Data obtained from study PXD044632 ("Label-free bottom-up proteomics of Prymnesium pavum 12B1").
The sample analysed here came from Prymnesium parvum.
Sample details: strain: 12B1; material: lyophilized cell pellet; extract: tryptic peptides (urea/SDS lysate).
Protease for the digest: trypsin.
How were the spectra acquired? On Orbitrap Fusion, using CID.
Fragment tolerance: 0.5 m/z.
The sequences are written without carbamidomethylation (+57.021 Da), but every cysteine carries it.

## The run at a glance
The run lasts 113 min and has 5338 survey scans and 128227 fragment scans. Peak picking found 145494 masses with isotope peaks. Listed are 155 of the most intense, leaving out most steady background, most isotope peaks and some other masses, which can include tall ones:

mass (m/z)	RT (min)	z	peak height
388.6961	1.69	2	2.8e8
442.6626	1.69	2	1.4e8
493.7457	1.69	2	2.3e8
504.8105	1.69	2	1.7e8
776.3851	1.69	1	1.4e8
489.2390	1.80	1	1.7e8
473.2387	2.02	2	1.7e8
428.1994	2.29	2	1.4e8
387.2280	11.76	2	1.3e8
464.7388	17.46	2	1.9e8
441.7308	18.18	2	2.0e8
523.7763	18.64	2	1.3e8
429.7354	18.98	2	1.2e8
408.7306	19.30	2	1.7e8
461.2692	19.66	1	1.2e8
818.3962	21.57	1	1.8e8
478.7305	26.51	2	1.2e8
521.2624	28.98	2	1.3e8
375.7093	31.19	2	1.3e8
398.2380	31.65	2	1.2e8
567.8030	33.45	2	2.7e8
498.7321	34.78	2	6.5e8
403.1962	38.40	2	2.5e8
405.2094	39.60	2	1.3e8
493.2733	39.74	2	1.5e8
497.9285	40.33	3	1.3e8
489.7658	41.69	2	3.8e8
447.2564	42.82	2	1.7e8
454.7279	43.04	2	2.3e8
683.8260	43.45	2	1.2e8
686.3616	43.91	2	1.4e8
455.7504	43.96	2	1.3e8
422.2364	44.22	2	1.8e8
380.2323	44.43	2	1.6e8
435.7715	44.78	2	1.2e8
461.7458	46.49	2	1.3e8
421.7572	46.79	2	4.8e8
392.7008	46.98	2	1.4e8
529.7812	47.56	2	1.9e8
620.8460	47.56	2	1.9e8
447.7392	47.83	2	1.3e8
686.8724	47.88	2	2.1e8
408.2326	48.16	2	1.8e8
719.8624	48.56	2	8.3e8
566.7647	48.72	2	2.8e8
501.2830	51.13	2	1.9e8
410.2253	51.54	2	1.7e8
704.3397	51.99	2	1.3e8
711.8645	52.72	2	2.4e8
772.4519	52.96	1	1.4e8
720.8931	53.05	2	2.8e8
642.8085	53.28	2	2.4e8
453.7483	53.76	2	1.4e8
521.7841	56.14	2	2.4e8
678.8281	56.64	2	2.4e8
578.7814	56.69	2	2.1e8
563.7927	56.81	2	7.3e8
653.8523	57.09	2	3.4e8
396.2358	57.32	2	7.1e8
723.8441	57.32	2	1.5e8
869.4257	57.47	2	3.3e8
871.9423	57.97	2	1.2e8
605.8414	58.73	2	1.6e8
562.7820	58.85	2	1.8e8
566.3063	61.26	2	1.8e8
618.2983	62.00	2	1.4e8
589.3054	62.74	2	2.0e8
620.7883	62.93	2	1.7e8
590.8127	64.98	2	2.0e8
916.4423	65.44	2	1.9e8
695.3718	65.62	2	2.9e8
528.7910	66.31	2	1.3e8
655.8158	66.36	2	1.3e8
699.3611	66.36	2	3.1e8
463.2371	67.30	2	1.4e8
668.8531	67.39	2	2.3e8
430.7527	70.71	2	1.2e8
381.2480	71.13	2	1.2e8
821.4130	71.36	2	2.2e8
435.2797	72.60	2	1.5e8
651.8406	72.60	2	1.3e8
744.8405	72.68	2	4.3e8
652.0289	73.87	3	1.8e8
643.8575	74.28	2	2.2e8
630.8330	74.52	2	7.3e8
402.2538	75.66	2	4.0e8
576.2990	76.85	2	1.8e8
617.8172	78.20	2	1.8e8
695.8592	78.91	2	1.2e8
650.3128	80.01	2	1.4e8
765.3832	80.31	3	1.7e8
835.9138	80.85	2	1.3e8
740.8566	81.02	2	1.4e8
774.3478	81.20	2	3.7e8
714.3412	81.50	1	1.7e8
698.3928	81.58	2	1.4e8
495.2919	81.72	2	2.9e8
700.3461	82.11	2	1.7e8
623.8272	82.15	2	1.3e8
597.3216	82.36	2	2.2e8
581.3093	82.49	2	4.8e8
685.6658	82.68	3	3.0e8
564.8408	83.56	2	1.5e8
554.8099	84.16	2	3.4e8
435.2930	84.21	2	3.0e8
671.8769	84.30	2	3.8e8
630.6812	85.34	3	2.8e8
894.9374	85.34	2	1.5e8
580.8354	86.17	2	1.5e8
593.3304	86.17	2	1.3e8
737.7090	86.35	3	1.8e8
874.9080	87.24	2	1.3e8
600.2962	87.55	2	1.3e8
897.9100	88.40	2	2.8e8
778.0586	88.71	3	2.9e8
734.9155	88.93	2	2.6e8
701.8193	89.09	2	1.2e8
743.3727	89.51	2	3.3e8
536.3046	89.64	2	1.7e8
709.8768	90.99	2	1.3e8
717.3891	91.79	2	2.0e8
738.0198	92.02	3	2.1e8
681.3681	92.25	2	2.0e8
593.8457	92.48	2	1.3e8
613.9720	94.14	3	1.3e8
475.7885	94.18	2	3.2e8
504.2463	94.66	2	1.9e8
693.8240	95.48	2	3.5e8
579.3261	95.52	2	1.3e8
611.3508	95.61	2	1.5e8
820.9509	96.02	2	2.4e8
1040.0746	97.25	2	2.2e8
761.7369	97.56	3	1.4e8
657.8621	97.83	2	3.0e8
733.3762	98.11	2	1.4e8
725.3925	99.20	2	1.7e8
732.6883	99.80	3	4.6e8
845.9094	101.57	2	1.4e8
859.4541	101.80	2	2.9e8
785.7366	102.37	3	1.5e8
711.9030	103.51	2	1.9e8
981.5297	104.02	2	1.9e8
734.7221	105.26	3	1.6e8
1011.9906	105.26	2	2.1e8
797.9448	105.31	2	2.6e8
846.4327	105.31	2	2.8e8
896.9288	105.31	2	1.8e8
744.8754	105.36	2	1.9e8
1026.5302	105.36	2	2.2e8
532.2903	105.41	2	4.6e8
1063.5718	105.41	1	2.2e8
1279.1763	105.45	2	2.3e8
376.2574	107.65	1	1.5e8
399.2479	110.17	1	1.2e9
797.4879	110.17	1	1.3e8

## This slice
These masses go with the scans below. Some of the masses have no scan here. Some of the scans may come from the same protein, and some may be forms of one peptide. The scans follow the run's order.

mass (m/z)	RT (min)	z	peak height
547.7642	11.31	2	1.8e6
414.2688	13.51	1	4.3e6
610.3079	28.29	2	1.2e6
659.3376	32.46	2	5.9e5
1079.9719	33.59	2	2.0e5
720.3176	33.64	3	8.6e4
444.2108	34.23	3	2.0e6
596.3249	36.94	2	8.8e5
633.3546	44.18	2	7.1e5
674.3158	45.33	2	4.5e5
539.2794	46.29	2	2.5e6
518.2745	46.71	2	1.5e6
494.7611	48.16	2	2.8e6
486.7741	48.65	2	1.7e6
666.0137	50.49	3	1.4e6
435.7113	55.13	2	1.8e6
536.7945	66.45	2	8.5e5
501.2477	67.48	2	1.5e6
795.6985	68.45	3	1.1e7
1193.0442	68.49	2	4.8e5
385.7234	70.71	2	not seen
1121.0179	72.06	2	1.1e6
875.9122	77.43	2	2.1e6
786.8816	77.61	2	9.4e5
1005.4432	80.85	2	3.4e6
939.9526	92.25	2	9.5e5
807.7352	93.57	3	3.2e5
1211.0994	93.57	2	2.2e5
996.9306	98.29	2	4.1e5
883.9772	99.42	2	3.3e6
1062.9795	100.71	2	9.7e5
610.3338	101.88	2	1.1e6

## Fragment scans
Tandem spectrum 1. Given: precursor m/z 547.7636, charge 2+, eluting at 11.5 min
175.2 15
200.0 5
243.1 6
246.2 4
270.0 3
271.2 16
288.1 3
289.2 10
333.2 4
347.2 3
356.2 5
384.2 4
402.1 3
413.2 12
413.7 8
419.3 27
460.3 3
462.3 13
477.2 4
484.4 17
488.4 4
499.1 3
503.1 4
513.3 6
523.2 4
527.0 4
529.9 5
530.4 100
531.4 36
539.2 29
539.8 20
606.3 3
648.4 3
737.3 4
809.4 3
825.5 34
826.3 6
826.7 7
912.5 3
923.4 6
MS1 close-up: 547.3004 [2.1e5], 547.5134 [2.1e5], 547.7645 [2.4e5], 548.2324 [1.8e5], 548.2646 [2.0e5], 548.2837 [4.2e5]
Peptide candidates: unknown

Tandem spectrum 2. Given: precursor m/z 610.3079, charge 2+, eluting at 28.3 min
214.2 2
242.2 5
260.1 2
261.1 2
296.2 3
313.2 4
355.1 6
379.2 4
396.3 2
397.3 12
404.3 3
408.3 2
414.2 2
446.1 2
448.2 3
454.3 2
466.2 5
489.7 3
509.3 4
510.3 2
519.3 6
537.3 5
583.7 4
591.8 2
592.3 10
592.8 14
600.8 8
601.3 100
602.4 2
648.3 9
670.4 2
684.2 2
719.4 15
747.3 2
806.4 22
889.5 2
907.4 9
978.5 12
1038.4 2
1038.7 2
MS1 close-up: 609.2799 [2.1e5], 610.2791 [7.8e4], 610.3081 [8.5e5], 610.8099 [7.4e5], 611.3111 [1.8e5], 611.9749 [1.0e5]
Peptide candidates:
1. QLATSAEDGTVK (confident)
Protein: Sperm-associated antigen 16 protein (AB1Y20_000549, A0AB34K9V2)
Identified fragments: a2 = 214.2, b2 = 242.2, b3-NH3 = 296.2, b3 = 313.2, b4-H2O = 396.3, b4-NH3 = 397.3, y4 = 404.3, b4 = 414.2, y9²⁺ = 454.3, y10²⁺ = 489.7, y5 = 519.3, precursor-H2O²⁺ = 601.3, y6 = 648.3, y7 = 719.4, y8 = 806.4, y9-H2O = 889.5, y9 = 907.4, y10 = 978.5

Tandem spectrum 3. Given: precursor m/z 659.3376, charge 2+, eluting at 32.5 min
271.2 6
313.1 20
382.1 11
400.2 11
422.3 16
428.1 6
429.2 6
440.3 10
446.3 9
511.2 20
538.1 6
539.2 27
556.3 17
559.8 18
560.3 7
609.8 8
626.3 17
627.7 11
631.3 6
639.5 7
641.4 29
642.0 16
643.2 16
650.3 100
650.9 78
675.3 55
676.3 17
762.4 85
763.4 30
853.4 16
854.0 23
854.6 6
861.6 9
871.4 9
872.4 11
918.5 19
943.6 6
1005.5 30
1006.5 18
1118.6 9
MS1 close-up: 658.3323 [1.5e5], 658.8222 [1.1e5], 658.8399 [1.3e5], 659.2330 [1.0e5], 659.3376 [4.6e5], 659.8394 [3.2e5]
Peptide candidates:
1. QALSGVSPSSTQR (confident)
Protein: Flagellar associated protein (AB1Y20_016575, A0AB34IB28)
Identified fragments: b3 = 313.1, b4-H2O or y7²⁺ = 382.1, b4 = 400.2, y8-H2O²⁺ = 422.3, b5-NH3 = 440.3, b6-H2O = 538.1, b6-NH3 = 539.2, b6 = 556.3, y11²⁺ = 559.8, b7-NH3 = 626.3, b7 = 643.2, precursor-H2O²⁺ = 650.3, y6 = 675.3, y6 13C = 676.3, y7 = 762.4, y7 13C = 763.4, y9 = 918.5, y10 = 1005.5, y10 13C = 1006.5, y11 = 1118.6

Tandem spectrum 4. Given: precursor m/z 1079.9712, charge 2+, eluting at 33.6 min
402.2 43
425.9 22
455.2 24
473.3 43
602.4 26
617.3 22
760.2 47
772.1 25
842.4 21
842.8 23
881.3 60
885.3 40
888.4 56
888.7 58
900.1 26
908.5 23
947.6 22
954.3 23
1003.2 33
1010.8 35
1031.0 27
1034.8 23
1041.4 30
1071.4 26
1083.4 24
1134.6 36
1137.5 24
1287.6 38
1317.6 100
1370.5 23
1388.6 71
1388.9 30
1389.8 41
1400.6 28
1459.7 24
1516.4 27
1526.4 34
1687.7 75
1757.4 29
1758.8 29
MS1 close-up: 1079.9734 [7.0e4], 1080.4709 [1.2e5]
Peptide candidates:
1. AAAGGEGEGAAGGEADGASAEAPASK (fairly confident)
Protein: Mediator of RNA polymerase II transcription subunit 4 (MED4, A0AB34IQJ8)
Identified fragments: y4 = 402.2, y5-H2O = 455.2, y5 = 473.3, y6 = 602.4, y8 = 760.2, b11 = 842.4, y20-H2O²⁺ = 842.8, b12-H2O = 881.3, y10 = 888.4, y11 = 1003.2, y15 = 1317.6, y16-H2O = 1370.5, y16 = 1388.6, y17 = 1459.7, y18 = 1516.4

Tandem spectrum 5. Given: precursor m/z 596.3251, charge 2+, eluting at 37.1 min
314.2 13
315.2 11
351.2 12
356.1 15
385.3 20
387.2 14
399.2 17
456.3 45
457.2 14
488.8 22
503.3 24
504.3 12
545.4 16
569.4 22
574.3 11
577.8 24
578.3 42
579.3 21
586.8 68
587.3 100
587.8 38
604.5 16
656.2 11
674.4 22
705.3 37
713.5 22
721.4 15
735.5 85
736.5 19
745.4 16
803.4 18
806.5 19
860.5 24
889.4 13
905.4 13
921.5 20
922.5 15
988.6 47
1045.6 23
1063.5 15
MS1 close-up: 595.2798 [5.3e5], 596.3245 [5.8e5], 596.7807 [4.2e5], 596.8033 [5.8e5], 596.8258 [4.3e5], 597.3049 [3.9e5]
Peptide candidates:
1. RIEVASGFQGK (confident)
Protein: YdbS-like PH domain-containing protein (AB1Y20_014949, A0AB34JZX6)
Identified fragments: y3-H2O = 314.2, b3 = 399.2, b5 = 569.4, precursor-H2O²⁺ = 587.3, b7 = 713.5, b8 = 860.5, y9 = 922.5, b9 = 988.6, b10 = 1045.6

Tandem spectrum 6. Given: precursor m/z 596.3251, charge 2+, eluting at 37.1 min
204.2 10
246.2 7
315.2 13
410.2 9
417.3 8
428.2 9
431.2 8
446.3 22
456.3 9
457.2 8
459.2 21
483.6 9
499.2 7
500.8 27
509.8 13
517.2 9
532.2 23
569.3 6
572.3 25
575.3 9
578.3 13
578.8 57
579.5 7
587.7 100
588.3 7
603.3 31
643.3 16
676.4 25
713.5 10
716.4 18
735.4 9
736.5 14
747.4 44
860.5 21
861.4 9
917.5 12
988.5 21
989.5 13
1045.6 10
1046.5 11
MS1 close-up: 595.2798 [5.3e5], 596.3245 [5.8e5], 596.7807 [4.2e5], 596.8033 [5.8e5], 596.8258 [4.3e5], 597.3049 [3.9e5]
The same precursor as scan 5 and at about the same time. Recurring here: that scan's b5, b7, b8, b9 and b10.
Peptide candidates:
1. RIEVASGFQGK (confident)
Protein: YdbS-like PH domain-containing protein (AB1Y20_014949, A0AB34JZX6)
Identified fragments: y2 = 204.2, y3-NH3 = 315.2, b5 = 569.3, precursor-H2O²⁺ = 587.7, y7-H2O = 676.4, b7 = 713.5, b8 = 860.5, b8 13C = 861.4, b9 = 988.5, b9 13C = 989.5, b10 = 1045.6

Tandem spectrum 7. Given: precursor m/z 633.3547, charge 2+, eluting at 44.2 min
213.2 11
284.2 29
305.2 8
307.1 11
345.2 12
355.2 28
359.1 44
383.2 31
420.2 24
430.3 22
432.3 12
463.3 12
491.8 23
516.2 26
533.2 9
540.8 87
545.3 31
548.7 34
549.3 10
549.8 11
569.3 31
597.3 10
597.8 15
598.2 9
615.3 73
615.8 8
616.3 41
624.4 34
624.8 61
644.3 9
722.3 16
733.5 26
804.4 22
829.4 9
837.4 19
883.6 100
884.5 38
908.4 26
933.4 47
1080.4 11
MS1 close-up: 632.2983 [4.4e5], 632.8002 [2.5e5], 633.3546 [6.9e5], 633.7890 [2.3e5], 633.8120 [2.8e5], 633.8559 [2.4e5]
Peptide candidates:
1. APDVPKPELTAK (fairly confident)
Protein: NAC-A/B domain-containing protein (AB1Y20_015259, A0AB34JX86)
Identified fragments: b3 = 284.2, a4 = 355.2, b4 = 383.2, y4 = 432.3, y9²⁺ = 491.8, y10²⁺ = 549.3, y11²⁺ = 597.8, precursor-H2O²⁺ = 624.8, y8 = 883.6, y8 13C = 884.5

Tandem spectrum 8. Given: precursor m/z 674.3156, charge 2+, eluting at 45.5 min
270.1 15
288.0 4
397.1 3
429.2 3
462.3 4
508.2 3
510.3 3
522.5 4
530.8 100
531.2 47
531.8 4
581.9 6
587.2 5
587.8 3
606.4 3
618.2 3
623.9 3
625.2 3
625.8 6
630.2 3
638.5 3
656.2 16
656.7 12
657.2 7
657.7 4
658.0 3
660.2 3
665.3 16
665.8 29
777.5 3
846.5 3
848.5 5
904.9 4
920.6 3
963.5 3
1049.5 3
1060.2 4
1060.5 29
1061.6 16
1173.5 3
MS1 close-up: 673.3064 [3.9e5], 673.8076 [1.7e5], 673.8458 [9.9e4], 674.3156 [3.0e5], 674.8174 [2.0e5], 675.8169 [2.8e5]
Peptide candidates:
1. SSIPDGGQCSALR (confident)
Protein: Uncharacterized protein (AB1Y20_010682, A0AB34IRQ9)
Identified fragments: b3-H2O or y2-H2O = 270.1, y4-NH3 = 429.2, y10²⁺ = 530.8, y5 = 606.4, precursor-H2O²⁺ = 665.3, y8 = 848.5, y9 = 963.5, y10 or b11 = 1060.5

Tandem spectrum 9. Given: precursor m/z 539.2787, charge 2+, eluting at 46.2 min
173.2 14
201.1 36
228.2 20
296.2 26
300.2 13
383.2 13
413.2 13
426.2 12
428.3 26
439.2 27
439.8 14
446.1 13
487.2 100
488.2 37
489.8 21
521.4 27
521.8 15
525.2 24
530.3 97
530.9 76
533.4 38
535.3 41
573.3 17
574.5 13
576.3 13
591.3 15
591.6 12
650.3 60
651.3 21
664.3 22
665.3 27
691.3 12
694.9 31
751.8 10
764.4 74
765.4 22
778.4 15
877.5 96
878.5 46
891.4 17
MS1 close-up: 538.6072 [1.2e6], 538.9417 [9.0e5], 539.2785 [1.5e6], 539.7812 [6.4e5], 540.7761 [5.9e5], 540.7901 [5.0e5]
Peptide candidates:
1. VTLNYPNEK (fairly confident)
Protein: 4Fe-4S ferredoxin-type domain-containing protein (AB1Y20_003761, A0AB34J4T1)
Identified fragments: a2 = 173.2, b2 = 201.1, b3-H2O = 296.2, b4 = 428.3, y7²⁺ = 439.2, y4 = 487.2, y4 13C = 488.2, y8²⁺ = 489.8, precursor-H2O²⁺ = 530.3, b5-H2O = 573.3, b5 = 591.3, y5 = 650.3, y5 13C = 651.3, y6 = 764.4, y6 13C = 765.4, y7 = 877.5, y7 13C = 878.5

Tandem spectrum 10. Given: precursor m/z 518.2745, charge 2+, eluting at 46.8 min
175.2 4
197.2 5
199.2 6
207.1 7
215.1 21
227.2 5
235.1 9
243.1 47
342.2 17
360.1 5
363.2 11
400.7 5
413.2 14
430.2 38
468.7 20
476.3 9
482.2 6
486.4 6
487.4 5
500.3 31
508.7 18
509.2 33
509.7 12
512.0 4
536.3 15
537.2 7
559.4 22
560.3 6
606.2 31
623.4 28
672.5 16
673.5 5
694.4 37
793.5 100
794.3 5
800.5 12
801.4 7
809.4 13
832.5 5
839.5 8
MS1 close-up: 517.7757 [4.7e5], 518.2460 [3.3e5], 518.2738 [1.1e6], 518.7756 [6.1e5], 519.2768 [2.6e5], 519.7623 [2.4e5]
Relative to scan 5, the neutral mass is about 156.10 Da lighter. Moved by the same mass: scan 5's b3 to 243.1 (b2 here), b5 to 413.2 (b4 here), b9 to 832.5 (b8 here).
Peptide candidates:
1. IEVASGFQGK (confident)
Protein: YdbS-like PH domain-containing protein (AB1Y20_014949, A0AB34JZX6)
Identified fragments: a2 = 215.1, b2 = 243.1, b3 = 342.2, b4 = 413.2, b5-H2O = 482.2, b5 = 500.3, precursor-H2O²⁺ = 509.2, y5 = 536.3, y5 13C = 537.2, y6 = 623.4, y7 = 694.4, y8 = 793.5, y8 13C = 794.3, b8 = 832.5

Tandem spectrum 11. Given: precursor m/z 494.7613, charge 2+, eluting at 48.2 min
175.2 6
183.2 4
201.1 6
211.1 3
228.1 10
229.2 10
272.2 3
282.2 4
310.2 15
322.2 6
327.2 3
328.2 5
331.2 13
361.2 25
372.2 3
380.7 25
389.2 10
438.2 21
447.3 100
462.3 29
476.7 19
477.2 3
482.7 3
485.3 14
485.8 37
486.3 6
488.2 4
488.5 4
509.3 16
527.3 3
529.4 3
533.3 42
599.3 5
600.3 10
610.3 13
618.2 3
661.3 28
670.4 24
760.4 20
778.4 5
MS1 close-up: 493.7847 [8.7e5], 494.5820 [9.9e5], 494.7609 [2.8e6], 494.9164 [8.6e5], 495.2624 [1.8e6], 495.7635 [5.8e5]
Peptide candidates:
1. EVVQATWR (confident)
Protein: YdbS-like PH domain-containing protein (AB1Y20_014949, A0AB34JZX6)
Identified fragments: y1 = 175.2, a2 = 201.1, b2-H2O = 211.1, b2 = 229.2, b3-H2O = 310.2, y5-H2O²⁺ = 322.2, b3 = 328.2, y5²⁺ = 331.2, y2 = 361.2, y6²⁺ = 380.7, b4-H2O = 438.2, y3 = 462.3, precursor-H2O²⁺ = 485.8, b5-H2O = 509.3, b5 = 527.3, y4 = 533.3, a6 = 600.3, b6-H2O = 610.3, y5 = 661.3, y6 = 760.4

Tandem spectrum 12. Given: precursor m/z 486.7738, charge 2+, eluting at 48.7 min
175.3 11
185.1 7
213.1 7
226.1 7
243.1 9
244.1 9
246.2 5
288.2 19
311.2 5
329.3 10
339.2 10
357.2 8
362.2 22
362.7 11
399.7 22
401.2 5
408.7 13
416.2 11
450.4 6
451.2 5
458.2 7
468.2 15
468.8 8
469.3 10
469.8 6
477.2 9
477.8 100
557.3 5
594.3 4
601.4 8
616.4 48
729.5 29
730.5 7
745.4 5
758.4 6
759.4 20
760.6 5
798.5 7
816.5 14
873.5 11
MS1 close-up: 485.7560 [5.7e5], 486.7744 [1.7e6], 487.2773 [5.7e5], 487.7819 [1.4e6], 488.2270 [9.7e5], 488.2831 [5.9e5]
Peptide candidates:
1. VGSLEAQLR (confident)
Protein: Sperm-associated antigen 16 protein (AB1Y20_000549, A0AB34K9V2)
Identified fragments: y1 = 175.3, b3-H2O = 226.1, b3 = 244.1, y2 = 288.2, a4 = 329.3, b4-H2O = 339.2, b4 = 357.2, y7²⁺ = 408.7, y3 = 416.2, a5 = 458.2, b5-H2O = 468.2, precursor-H2O²⁺ = 477.8, b6 = 557.3, y5 = 616.4, y6 = 729.5, y6 13C = 730.5, y7 = 816.5, y8 = 873.5

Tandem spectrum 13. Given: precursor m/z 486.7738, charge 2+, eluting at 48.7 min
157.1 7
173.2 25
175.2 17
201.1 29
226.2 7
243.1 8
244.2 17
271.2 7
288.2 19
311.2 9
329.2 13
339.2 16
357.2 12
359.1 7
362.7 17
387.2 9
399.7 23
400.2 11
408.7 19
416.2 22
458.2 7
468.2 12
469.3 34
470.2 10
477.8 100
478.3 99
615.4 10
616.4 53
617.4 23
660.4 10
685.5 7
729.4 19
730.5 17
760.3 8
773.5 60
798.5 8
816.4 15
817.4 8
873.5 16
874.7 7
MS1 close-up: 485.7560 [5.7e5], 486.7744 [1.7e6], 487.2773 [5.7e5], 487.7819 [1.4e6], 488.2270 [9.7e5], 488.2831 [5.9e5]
The same precursor as scan 12 and at about the same time. Shared peaks include that scan's y1, y2, y3, y5, y6, y7, y7²⁺ and y8.
Peptide candidates:
1. VGSLEAQLR (confident)
Protein: Sperm-associated antigen 16 protein (AB1Y20_000549, A0AB34K9V2)
Identified fragments: y1 = 175.2, b3-H2O = 226.2, b3 or y4²⁺ = 244.2, y2-NH3 = 271.2, y2 = 288.2, a4 = 329.2, b4-H2O = 339.2, b4 = 357.2, y7²⁺ = 408.7, y3 = 416.2, a5 = 458.2, b5-H2O = 468.2, precursor-H2O²⁺ = 477.8, y5 = 616.4, y5 13C = 617.4, b7 = 685.5, y6 = 729.4, b8 = 798.5, y7 = 816.4, y7 13C = 817.4, y8 = 873.5, y8 13C = 874.7

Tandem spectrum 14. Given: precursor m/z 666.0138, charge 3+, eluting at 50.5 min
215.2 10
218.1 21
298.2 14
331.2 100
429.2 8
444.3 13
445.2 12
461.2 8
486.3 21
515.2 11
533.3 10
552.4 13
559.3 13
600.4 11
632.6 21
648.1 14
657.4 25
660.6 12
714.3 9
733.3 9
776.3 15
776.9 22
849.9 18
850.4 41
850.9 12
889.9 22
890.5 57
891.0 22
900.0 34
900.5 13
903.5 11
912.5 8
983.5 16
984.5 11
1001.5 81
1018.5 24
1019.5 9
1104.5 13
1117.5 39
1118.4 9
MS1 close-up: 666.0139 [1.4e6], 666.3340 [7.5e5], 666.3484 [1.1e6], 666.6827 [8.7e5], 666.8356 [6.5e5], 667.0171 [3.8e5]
Peptide candidates: unidentified

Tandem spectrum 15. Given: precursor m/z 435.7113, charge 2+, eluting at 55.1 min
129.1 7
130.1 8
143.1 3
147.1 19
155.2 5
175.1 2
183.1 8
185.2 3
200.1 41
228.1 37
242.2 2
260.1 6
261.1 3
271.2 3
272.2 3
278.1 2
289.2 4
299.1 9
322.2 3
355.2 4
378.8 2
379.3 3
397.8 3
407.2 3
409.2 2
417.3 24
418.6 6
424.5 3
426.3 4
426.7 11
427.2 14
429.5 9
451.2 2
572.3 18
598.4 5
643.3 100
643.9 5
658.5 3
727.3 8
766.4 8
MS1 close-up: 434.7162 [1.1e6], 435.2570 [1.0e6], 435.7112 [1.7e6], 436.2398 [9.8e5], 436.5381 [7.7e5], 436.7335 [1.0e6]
Peptide candidates:
1. NLAYMMK (confident)
Protein: YdbS-like PH domain-containing protein (AB1Y20_014949, A0AB34JZX6)
Identified fragments: y1-H2O = 129.1, y1-NH3 = 130.1, y1 = 147.1, a2 = 200.1, b2 = 228.1, y2-H2O = 260.1, a3 = 271.2, y2 = 278.1, b3 = 299.1, y5²⁺ = 322.2, y6²⁺ = 378.8, y3 = 409.2, precursor-H2O²⁺ = 426.7, y4 = 572.3, y5 = 643.3

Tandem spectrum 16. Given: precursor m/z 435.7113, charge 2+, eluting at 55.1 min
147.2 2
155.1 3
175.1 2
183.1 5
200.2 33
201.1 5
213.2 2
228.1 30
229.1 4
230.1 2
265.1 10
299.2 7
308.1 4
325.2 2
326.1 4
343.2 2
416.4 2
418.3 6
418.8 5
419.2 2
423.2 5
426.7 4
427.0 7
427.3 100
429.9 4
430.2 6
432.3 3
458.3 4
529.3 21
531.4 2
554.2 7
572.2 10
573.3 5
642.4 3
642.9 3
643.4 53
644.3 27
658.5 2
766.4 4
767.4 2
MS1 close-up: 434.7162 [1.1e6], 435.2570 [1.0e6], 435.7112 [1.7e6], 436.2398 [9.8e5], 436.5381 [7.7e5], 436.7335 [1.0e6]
Same precursor as scan 15 and at about the same time. Shared peaks include scan 15's b2, b3, y1, y4 and y5.
Peptide candidates:
1. NLAYMMK (leaning)
Protein: YdbS-like PH domain-containing protein (AB1Y20_014949, A0AB34JZX6), if the peptide is right
Identified fragments: y1 = 147.2, a2 = 200.2, b2 = 228.1, b3 = 299.2, y4 = 572.2, y4 13C = 573.3, y5 = 643.4, y5 13C = 644.3

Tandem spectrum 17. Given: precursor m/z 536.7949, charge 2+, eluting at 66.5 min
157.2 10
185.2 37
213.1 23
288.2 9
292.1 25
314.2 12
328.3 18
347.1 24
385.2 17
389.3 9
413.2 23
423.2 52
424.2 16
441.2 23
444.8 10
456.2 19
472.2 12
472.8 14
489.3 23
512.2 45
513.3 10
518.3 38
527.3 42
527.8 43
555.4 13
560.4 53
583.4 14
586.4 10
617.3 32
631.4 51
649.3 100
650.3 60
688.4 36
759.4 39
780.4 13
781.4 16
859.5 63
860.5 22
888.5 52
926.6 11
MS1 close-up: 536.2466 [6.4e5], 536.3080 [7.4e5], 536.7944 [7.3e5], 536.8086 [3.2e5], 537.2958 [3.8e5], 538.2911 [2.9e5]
Peptide candidates:
1. ALEAAVEELK (confident)
Protein: Uncharacterized protein (AB1Y20_010682, A0AB34IRQ9)
Identified fragments: a2 = 157.2, b2 = 185.2, b3 = 314.2, b4 = 385.2, y3 = 389.3, y8²⁺ = 444.8, b5 = 456.2, y4 = 518.3, precursor-H2O²⁺ = 527.8, b6 = 555.4, y5 = 617.3, y6 = 688.4, y7 = 759.4, y8 = 888.5, b9 = 926.6

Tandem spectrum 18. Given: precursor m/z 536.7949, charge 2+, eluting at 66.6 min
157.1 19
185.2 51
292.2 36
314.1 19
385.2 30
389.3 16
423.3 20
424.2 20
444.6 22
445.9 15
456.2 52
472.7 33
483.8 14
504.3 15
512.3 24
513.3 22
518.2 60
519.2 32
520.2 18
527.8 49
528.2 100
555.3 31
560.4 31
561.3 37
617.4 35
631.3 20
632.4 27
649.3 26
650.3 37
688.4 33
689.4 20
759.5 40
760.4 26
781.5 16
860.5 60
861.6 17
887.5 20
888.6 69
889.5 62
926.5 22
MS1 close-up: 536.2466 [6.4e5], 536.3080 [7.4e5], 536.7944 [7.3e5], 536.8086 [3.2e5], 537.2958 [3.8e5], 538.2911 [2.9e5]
Same precursor as scan 17 and at about the same time. Shared peaks include scan 17's b6, b9, y3, y4, y5, y6, y7 and y8.
Peptide candidates:
1. ALEAAVEELK (confident)
Protein: Uncharacterized protein (AB1Y20_010682, A0AB34IRQ9)
Identified fragments: a2 = 157.1, b2 = 185.2, b3 = 314.1, b4 = 385.2, y3 = 389.3, b5 = 456.2, y4 = 518.2, precursor-H2O²⁺ = 527.8, b6 = 555.3, y5 = 617.4, y6 = 688.4, y7 = 759.5, y8 = 888.6, b9 = 926.5

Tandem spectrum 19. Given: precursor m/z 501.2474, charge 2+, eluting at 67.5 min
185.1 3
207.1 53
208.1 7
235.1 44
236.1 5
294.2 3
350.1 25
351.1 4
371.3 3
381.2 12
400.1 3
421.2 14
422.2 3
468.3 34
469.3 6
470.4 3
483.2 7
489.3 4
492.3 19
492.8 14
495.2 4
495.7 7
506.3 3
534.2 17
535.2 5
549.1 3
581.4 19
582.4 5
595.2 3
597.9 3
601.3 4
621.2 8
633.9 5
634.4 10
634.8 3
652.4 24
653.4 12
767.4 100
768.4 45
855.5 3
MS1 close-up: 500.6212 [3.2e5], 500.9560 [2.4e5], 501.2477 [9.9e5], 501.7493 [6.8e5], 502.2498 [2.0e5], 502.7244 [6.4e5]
Peptide candidates:
1. AYDALSSFK (confident)
Protein: Signal recognition particle subunit SRP72 (AB1Y20_009871, A0AB34K233)
Identified fragments: a2 = 207.1, b2 = 235.1, y2 = 294.2, b3 = 350.1, b3 13C = 351.1, y3 = 381.2, b4 = 421.2, b4 13C = 422.2, y4 = 468.3, y4 13C = 469.3, precursor-H2O²⁺ = 492.3, a5 = 506.3, b5 = 534.2, b5 13C = 535.2, y5 = 581.4, y5 13C = 582.4, b6 = 621.2, y6-H2O = 634.4, y6 = 652.4, y6 13C = 653.4, y7 = 767.4, y7 13C = 768.4, b8 = 855.5

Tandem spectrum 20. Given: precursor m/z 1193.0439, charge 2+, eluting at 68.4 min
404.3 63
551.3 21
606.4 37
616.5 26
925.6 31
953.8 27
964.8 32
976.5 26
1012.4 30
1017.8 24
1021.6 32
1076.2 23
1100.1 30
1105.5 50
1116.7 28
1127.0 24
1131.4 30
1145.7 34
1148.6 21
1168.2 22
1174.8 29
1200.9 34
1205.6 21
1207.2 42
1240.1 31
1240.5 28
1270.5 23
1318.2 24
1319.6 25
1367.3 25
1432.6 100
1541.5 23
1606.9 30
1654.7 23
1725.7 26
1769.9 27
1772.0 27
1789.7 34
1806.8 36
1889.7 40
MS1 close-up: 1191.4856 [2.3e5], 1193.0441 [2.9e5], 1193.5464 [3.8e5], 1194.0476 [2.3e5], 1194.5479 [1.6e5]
Peptide candidates:
1. ADKPAIEEVGDDAEVDDSGVEPK (fairly confident)
Protein: NAC-A/B domain-containing protein (AB1Y20_015259, A0AB34JX86)
Identified fragments: y6 = 616.5, a9 = 925.6, b9 = 953.8, y21²⁺ = 1100.1, y11 = 1145.7, y22-H2O²⁺ = 1148.6, b12 = 1240.5, y14 = 1432.6, b16 = 1654.7, b17 = 1769.9, y17 = 1789.7

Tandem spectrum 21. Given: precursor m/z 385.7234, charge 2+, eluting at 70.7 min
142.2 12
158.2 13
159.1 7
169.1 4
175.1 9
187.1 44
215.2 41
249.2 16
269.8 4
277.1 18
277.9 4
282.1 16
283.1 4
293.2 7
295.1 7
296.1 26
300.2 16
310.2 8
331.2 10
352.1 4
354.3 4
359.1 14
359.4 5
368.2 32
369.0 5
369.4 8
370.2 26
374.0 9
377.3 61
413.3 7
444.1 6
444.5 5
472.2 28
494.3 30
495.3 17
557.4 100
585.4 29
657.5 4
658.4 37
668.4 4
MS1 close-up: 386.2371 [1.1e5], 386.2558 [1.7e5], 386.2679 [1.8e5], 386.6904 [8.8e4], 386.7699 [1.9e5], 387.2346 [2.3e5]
Peptide candidates: not identified

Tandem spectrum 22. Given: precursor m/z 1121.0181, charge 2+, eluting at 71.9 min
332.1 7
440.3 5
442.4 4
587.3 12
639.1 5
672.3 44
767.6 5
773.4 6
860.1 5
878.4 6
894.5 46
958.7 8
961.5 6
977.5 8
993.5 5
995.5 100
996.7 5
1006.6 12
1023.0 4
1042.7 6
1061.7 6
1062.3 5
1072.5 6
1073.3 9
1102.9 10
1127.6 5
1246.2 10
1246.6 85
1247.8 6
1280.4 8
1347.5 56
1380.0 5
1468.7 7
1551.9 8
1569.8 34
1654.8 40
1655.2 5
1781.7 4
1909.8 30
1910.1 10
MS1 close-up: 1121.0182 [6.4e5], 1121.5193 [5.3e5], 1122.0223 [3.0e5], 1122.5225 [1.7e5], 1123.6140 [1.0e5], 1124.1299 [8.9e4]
Peptide candidates:
1. LASGEEPPLTPSTSTTPDQPSE (fairly confident)
Protein: YdbS-like PH domain-containing protein (AB1Y20_014949, A0AB34JZX6)
Identified fragments: y3 = 332.1, b5-H2O = 440.3, b6 = 587.3, y6 = 672.3, y7 = 773.4, b9 = 894.5, y9 = 961.5, b10-H2O = 977.5, b10 = 995.5, y10 = 1062.3, y12 = 1246.6, b13 = 1280.4, y13 = 1347.5, b15 = 1468.7, b16-H2O = 1551.9, b16 = 1569.8, y16 = 1654.8, b18 = 1781.7, b19 = 1909.8

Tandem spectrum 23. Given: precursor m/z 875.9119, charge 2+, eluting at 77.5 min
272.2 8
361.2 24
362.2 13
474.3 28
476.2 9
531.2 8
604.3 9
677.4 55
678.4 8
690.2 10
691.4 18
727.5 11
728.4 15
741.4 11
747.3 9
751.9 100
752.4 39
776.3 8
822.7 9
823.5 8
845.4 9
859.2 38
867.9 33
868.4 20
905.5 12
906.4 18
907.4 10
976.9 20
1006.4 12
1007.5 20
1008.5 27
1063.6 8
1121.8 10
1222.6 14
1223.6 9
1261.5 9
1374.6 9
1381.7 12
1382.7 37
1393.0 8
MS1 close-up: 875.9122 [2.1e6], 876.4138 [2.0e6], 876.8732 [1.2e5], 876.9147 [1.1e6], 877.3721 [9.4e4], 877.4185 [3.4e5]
Peptide candidates:
1. DGVVCTITNTSEIGER (fairly confident)
Protein: Pyruvate kinase (AB1Y20_016276, A0AB34IEQ0)
Identified fragments: b3 = 272.2, y3 = 361.2, y4 = 474.3, b5 = 531.2, a6 = 604.3, y6 = 690.2, b7-H2O = 727.5, y8 = 905.5, y9 = 1006.4

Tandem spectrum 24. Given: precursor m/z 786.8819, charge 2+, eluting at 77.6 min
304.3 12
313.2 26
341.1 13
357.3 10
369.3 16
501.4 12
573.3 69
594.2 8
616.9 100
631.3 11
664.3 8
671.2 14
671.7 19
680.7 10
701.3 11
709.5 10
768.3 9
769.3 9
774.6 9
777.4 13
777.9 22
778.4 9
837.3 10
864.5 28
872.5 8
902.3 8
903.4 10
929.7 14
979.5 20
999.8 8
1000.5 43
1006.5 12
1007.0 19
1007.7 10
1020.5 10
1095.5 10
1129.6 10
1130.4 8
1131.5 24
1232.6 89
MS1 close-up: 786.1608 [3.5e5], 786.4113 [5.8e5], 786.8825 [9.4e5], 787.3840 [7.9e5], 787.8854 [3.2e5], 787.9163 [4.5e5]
Peptide candidates:
1. LGGLPGVDYQPGDER (fairly confident)
Protein: Flagellar associated protein (AB1Y20_016575, A0AB34IB28)
Identified fragments: y2 = 304.3, a4 = 313.2, b4 = 341.1, y5 = 573.3, y11²⁺ = 616.9, y6 = 701.3, b8 = 709.5, precursor-H2O²⁺ = 777.9, y7 = 864.5, b9 = 872.5, y8 = 979.5, b10 = 1000.5, y11 = 1232.6

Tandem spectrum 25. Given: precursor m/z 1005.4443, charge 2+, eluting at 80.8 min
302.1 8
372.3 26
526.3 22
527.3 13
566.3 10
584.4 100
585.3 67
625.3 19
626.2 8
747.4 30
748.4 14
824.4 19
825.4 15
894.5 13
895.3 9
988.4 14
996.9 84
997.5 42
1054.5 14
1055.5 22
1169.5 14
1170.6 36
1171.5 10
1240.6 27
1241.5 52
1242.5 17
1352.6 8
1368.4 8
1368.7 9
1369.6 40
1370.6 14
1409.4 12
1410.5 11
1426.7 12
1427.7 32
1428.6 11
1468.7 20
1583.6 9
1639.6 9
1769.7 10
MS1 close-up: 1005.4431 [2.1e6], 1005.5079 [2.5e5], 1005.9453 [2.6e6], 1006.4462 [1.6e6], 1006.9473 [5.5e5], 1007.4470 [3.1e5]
Peptide candidates:
1. QLGEDVQADCFYPDGPAK (fairly confident)
Protein: YdbS-like PH domain-containing protein (AB1Y20_014949, A0AB34JZX6)
Identified fragments: y4 = 372.3, b5-NH3 = 526.3, y6-H2O = 566.3, y6 = 584.4, b6-NH3 = 625.3, b6-NH3 13C = 626.2, y7 = 747.4, y7 13C = 748.4, b8-NH3 = 824.4, y8 = 894.5, y8 13C = 895.3, y9 = 1054.5, y10 = 1169.5, y11 = 1240.6, y12 = 1368.7, b12 = 1426.7

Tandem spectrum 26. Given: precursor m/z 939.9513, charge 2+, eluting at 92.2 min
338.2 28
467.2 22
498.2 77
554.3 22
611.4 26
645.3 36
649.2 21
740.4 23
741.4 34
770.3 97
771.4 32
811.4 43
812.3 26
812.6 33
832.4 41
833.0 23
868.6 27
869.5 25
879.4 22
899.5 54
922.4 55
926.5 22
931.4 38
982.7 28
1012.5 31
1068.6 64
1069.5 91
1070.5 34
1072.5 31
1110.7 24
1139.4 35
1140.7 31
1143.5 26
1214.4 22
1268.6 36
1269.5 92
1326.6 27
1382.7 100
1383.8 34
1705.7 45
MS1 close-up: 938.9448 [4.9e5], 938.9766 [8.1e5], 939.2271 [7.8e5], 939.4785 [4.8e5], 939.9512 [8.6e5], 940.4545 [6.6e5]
Peptide candidates:
1. TDPAIIEAGLQDTSEYR (confident)
Protein: Flagellar associated protein (AB1Y20_016575, A0AB34IB28)
Identified fragments: y2 = 338.2, y3 = 467.2, b5 = 498.2, y4 = 554.3, b6 = 611.4, b7 = 740.4, y6 = 770.3, y6 13C = 771.4, b8 = 811.4, b8 13C = 812.3, b9 = 868.6, precursor-H2O²⁺ = 931.4, y9 = 1068.6, y10 = 1139.4, y11 = 1268.6

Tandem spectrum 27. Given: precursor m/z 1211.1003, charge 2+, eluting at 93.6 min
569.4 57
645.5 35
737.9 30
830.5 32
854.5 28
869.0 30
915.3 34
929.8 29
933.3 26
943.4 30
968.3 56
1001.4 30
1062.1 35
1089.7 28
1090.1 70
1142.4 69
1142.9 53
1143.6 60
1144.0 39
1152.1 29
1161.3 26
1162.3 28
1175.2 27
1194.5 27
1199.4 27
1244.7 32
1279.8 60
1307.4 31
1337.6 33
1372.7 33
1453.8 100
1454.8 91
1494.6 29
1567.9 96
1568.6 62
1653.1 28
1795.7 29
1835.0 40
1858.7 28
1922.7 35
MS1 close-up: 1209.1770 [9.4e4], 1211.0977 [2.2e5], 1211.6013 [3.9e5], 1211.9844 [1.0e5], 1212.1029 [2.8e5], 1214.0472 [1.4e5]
Peptide candidates:
1. AGGGVGTSPGINPITPYSSAALDYR (fairly confident)
Protein: Flagellar associated protein (AB1Y20_016575, A0AB34IB28)
Identified fragments: b8-H2O = 569.4, b11 = 854.5, y21²⁺ = 1090.1, y10 = 1142.4, b15 = 1279.8, y13 = 1453.8, y13 13C = 1454.8, y14 = 1567.9, y17 = 1835.0

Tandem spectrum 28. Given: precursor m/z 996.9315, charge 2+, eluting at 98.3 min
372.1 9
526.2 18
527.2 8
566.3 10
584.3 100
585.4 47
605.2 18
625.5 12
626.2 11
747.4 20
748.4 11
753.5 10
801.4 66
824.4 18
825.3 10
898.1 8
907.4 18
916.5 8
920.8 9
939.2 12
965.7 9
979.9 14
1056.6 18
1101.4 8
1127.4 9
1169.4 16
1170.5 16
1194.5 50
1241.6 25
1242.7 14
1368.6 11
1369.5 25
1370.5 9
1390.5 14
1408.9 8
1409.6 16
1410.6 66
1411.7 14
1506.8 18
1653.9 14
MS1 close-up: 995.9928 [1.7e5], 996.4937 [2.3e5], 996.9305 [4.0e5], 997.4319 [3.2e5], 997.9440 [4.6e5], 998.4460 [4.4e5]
Against scan 25, this peptide measures about 17.03 Da lighter. The peaks in common include scan 25's y4, y6, y7, y10 and y12. Moved by the same mass: that scan's b12 to 1409.6.
Peptide candidates:
1. [Gln->pyro-Glu]-QLGEDVQADCFYPDGPAK (confident)
Protein: YdbS-like PH domain-containing protein (AB1Y20_014949, A0AB34JZX6)
Identified fragments: y4 = 372.1, b5 = 526.2, b5 13C = 527.2, y6-H2O = 566.3, y6 = 584.3, y6 13C = 585.4, b6 = 625.5, y7 = 747.4, y7 13C = 748.4, b7 = 753.5, b8 = 824.4, b8 13C = 825.3, y10 = 1169.4, y12 = 1368.6, b12 = 1409.6

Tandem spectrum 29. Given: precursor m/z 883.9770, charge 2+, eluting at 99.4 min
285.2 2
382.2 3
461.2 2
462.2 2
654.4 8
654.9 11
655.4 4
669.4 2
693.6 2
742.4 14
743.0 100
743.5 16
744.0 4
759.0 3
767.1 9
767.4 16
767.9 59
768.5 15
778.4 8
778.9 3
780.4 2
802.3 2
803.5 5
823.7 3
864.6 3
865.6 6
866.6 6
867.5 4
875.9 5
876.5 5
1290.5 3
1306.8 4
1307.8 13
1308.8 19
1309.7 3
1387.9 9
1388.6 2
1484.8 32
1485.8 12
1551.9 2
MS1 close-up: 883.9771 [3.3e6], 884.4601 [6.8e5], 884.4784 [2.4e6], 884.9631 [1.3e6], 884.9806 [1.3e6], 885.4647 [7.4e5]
Peptide candidates:
1. YAPEPDETPLPLIIAK (fairly confident)
Protein: Pyruvate kinase (AB1Y20_016276, A0AB34IEQ0)
Identified fragments: b4 = 461.2, y6 = 654.4, y14²⁺ = 767.1, y7 = 767.9, b7 = 802.3, y8 = 864.6, y12 = 1306.8

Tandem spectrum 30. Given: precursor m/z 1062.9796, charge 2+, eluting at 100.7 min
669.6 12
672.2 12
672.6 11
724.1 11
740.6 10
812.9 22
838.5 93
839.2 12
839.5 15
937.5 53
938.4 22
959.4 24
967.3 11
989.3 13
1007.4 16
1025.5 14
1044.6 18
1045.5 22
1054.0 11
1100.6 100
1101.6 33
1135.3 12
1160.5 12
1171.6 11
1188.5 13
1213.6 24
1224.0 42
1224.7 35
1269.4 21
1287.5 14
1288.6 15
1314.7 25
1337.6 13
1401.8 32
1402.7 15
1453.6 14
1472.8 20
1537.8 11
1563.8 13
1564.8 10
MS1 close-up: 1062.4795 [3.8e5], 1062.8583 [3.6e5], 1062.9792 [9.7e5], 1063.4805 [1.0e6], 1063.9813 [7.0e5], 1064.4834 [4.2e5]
Peptide candidates:
1. YDGDSDASTLYVGYEALASK (fairly confident)
Protein: Pyruvate kinase (AB1Y20_016276, A0AB34IEQ0)
Identified fragments: b7 = 724.1, y8 = 838.5, y9 = 937.5, y9 13C = 938.4, b10-H2O = 1007.4, b10 = 1025.5, precursor-H2O²⁺ = 1054.0, y10 = 1100.6, y10 13C = 1101.6, a11 = 1160.5, b11 = 1188.5, y11 = 1213.6, b12 = 1287.5, y12 = 1314.7, y13 = 1401.8, y13 13C = 1402.7, y14 = 1472.8

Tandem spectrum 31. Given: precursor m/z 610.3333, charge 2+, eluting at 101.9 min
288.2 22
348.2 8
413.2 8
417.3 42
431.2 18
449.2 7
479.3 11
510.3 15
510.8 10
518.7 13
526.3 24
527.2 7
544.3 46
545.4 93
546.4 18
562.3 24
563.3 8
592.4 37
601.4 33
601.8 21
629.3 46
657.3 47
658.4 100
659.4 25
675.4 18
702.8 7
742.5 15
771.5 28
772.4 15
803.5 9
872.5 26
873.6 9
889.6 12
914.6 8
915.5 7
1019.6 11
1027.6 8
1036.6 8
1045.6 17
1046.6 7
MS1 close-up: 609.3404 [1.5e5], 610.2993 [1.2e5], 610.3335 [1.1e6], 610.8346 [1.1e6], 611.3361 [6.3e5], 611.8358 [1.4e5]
Peptide candidates:
1. EAFTLLQELR (confident)
Protein: Signal recognition particle subunit SRP72 (AB1Y20_009871, A0AB34K233)
Identified fragments: y2 = 288.2, b3 = 348.2, y3 = 417.3, b4-H2O = 431.2, b4 = 449.2, y8²⁺ = 510.3, b5-H2O = 544.3, y4 = 545.4, y4 13C = 546.4, b5 = 562.3, b5 13C = 563.3, precursor-H2O²⁺ = 601.4, b6-H2O = 657.3, y5 = 658.4, y5 13C = 659.4, b6 = 675.4, y6 = 771.5, y6 13C = 772.4, b7 = 803.5, y7 = 872.5, y7 13C = 873.6, b8-H2O = 914.6, y8 = 1019.6, b9-H2O = 1027.6, b9 = 1045.6, b9 13C = 1046.6

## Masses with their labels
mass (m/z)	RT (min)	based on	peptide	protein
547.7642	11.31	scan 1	unknown	-
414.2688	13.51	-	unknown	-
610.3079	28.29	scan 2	QLATSAEDGTVK	Sperm-associated antigen 16 protein (A0AB34K9V2)
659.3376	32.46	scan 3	QALSGVSPSSTQR	Flagellar associated protein (A0AB34IB28)
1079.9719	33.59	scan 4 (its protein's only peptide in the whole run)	AAAGGEGEGAAGGEADGASAEAPASK	MED4 (rests on one peptide)
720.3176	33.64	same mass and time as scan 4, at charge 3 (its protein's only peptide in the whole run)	AAAGGEGEGAAGGEADGASAEAPASK	MED4 (rests on one peptide)
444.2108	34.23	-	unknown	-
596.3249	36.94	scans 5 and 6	RIEVASGFQGK	YdbS-like PH domain-containing protein (A0AB34JZX6)
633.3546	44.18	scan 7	APDVPKPELTAK	NAC-A/B domain-containing protein (A0AB34JX86)
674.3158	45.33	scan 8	SSIPDGGQCSALR	Uncharacterized protein (A0AB34IRQ9)
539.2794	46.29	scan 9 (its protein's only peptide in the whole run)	VTLNYPNEK	4Fe-4S ferredoxin-type domain-containing protein (A0AB34J4T1) (rests on one peptide)
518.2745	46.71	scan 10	IEVASGFQGK	YdbS-like PH domain-containing protein (A0AB34JZX6)
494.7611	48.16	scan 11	EVVQATWR	YdbS-like PH domain-containing protein (A0AB34JZX6)
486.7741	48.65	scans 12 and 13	VGSLEAQLR	Sperm-associated antigen 16 protein (A0AB34K9V2)
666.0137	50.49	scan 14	unknown	-
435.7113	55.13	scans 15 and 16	NLAYMMK	YdbS-like PH domain-containing protein (A0AB34JZX6)
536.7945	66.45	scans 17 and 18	ALEAAVEELK	Uncharacterized protein (A0AB34IRQ9)
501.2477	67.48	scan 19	AYDALSSFK	Signal recognition particle subunit SRP72 (A0AB34K233)
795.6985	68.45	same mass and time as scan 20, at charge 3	ADKPAIEEVGDDAEVDDSGVEPK	NAC-A/B domain-containing protein (A0AB34JX86)
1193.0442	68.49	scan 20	ADKPAIEEVGDDAEVDDSGVEPK	NAC-A/B domain-containing protein (A0AB34JX86)
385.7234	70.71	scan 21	unknown	-
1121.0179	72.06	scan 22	LASGEEPPLTPSTSTTPDQPSE	YdbS-like PH domain-containing protein (A0AB34JZX6)
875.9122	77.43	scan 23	DGVVCTITNTSEIGER	Pyruvate kinase (A0AB34IEQ0)
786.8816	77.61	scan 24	LGGLPGVDYQPGDER	Flagellar associated protein (A0AB34IB28)
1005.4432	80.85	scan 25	QLGEDVQADCFYPDGPAK	YdbS-like PH domain-containing protein (A0AB34JZX6)
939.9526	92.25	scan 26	TDPAIIEAGLQDTSEYR	Flagellar associated protein (A0AB34IB28)
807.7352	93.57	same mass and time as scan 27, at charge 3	AGGGVGTSPGINPITPYSSAALDYR	Flagellar associated protein (A0AB34IB28)
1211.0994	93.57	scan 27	AGGGVGTSPGINPITPYSSAALDYR	Flagellar associated protein (A0AB34IB28)
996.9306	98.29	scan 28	[Gln->pyro-Glu]-QLGEDVQADCFYPDGPAK	YdbS-like PH domain-containing protein (A0AB34JZX6)
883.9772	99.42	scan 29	YAPEPDETPLPLIIAK	Pyruvate kinase (A0AB34IEQ0)
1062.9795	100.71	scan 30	YDGDSDASTLYVGYEALASK	Pyruvate kinase (A0AB34IEQ0)
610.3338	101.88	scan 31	EAFTLLQELR	Signal recognition particle subunit SRP72 (A0AB34K233)

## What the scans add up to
- Scans 2, 12 and 13: 2 peptides of Sperm-associated antigen 16 protein (AB1Y20_000549, A0AB34K9V2). These scans cover residues 230-238 and 356-367 of its 581 residues.
- Scans 3, 24, 26 and 27: 4 peptides of Flagellar associated protein (AB1Y20_016575, A0AB34IB28). These scans cover residues 20-44, 234-248, 291-303 and 371-387 of its 412 residues.
- Scans 5, 6, 10, 11, 15, 22, 25 and 28: 6 peptides of YdbS-like PH domain-containing protein (AB1Y20_014949, A0AB34JZX6). These scans cover residues 122-140, 179-203 and 209-230 of its 230 residues. Scan 16 may belong here too.
- Scans 7 and 20: 2 peptides of NAC-A/B domain-containing protein (AB1Y20_015259, A0AB34JX86). These scans cover residues 119-153 of its 189 residues.
- Scans 8, 17 and 18: 2 peptides of Uncharacterized protein (AB1Y20_010682, A0AB34IRQ9). These scans cover residues 48-70 of its 288 residues.
- Scans 19 and 31: 2 peptides of Signal recognition particle subunit SRP72 (AB1Y20_009871, A0AB34K233). These scans cover residues 89-98 and 242-250 of its 656 residues.
- Scans 23, 29 and 30: 3 peptides of Pyruvate kinase (AB1Y20_016276, A0AB34IEQ0). These scans cover residues 128-147, 171-186 and 245-260 of its 527 residues.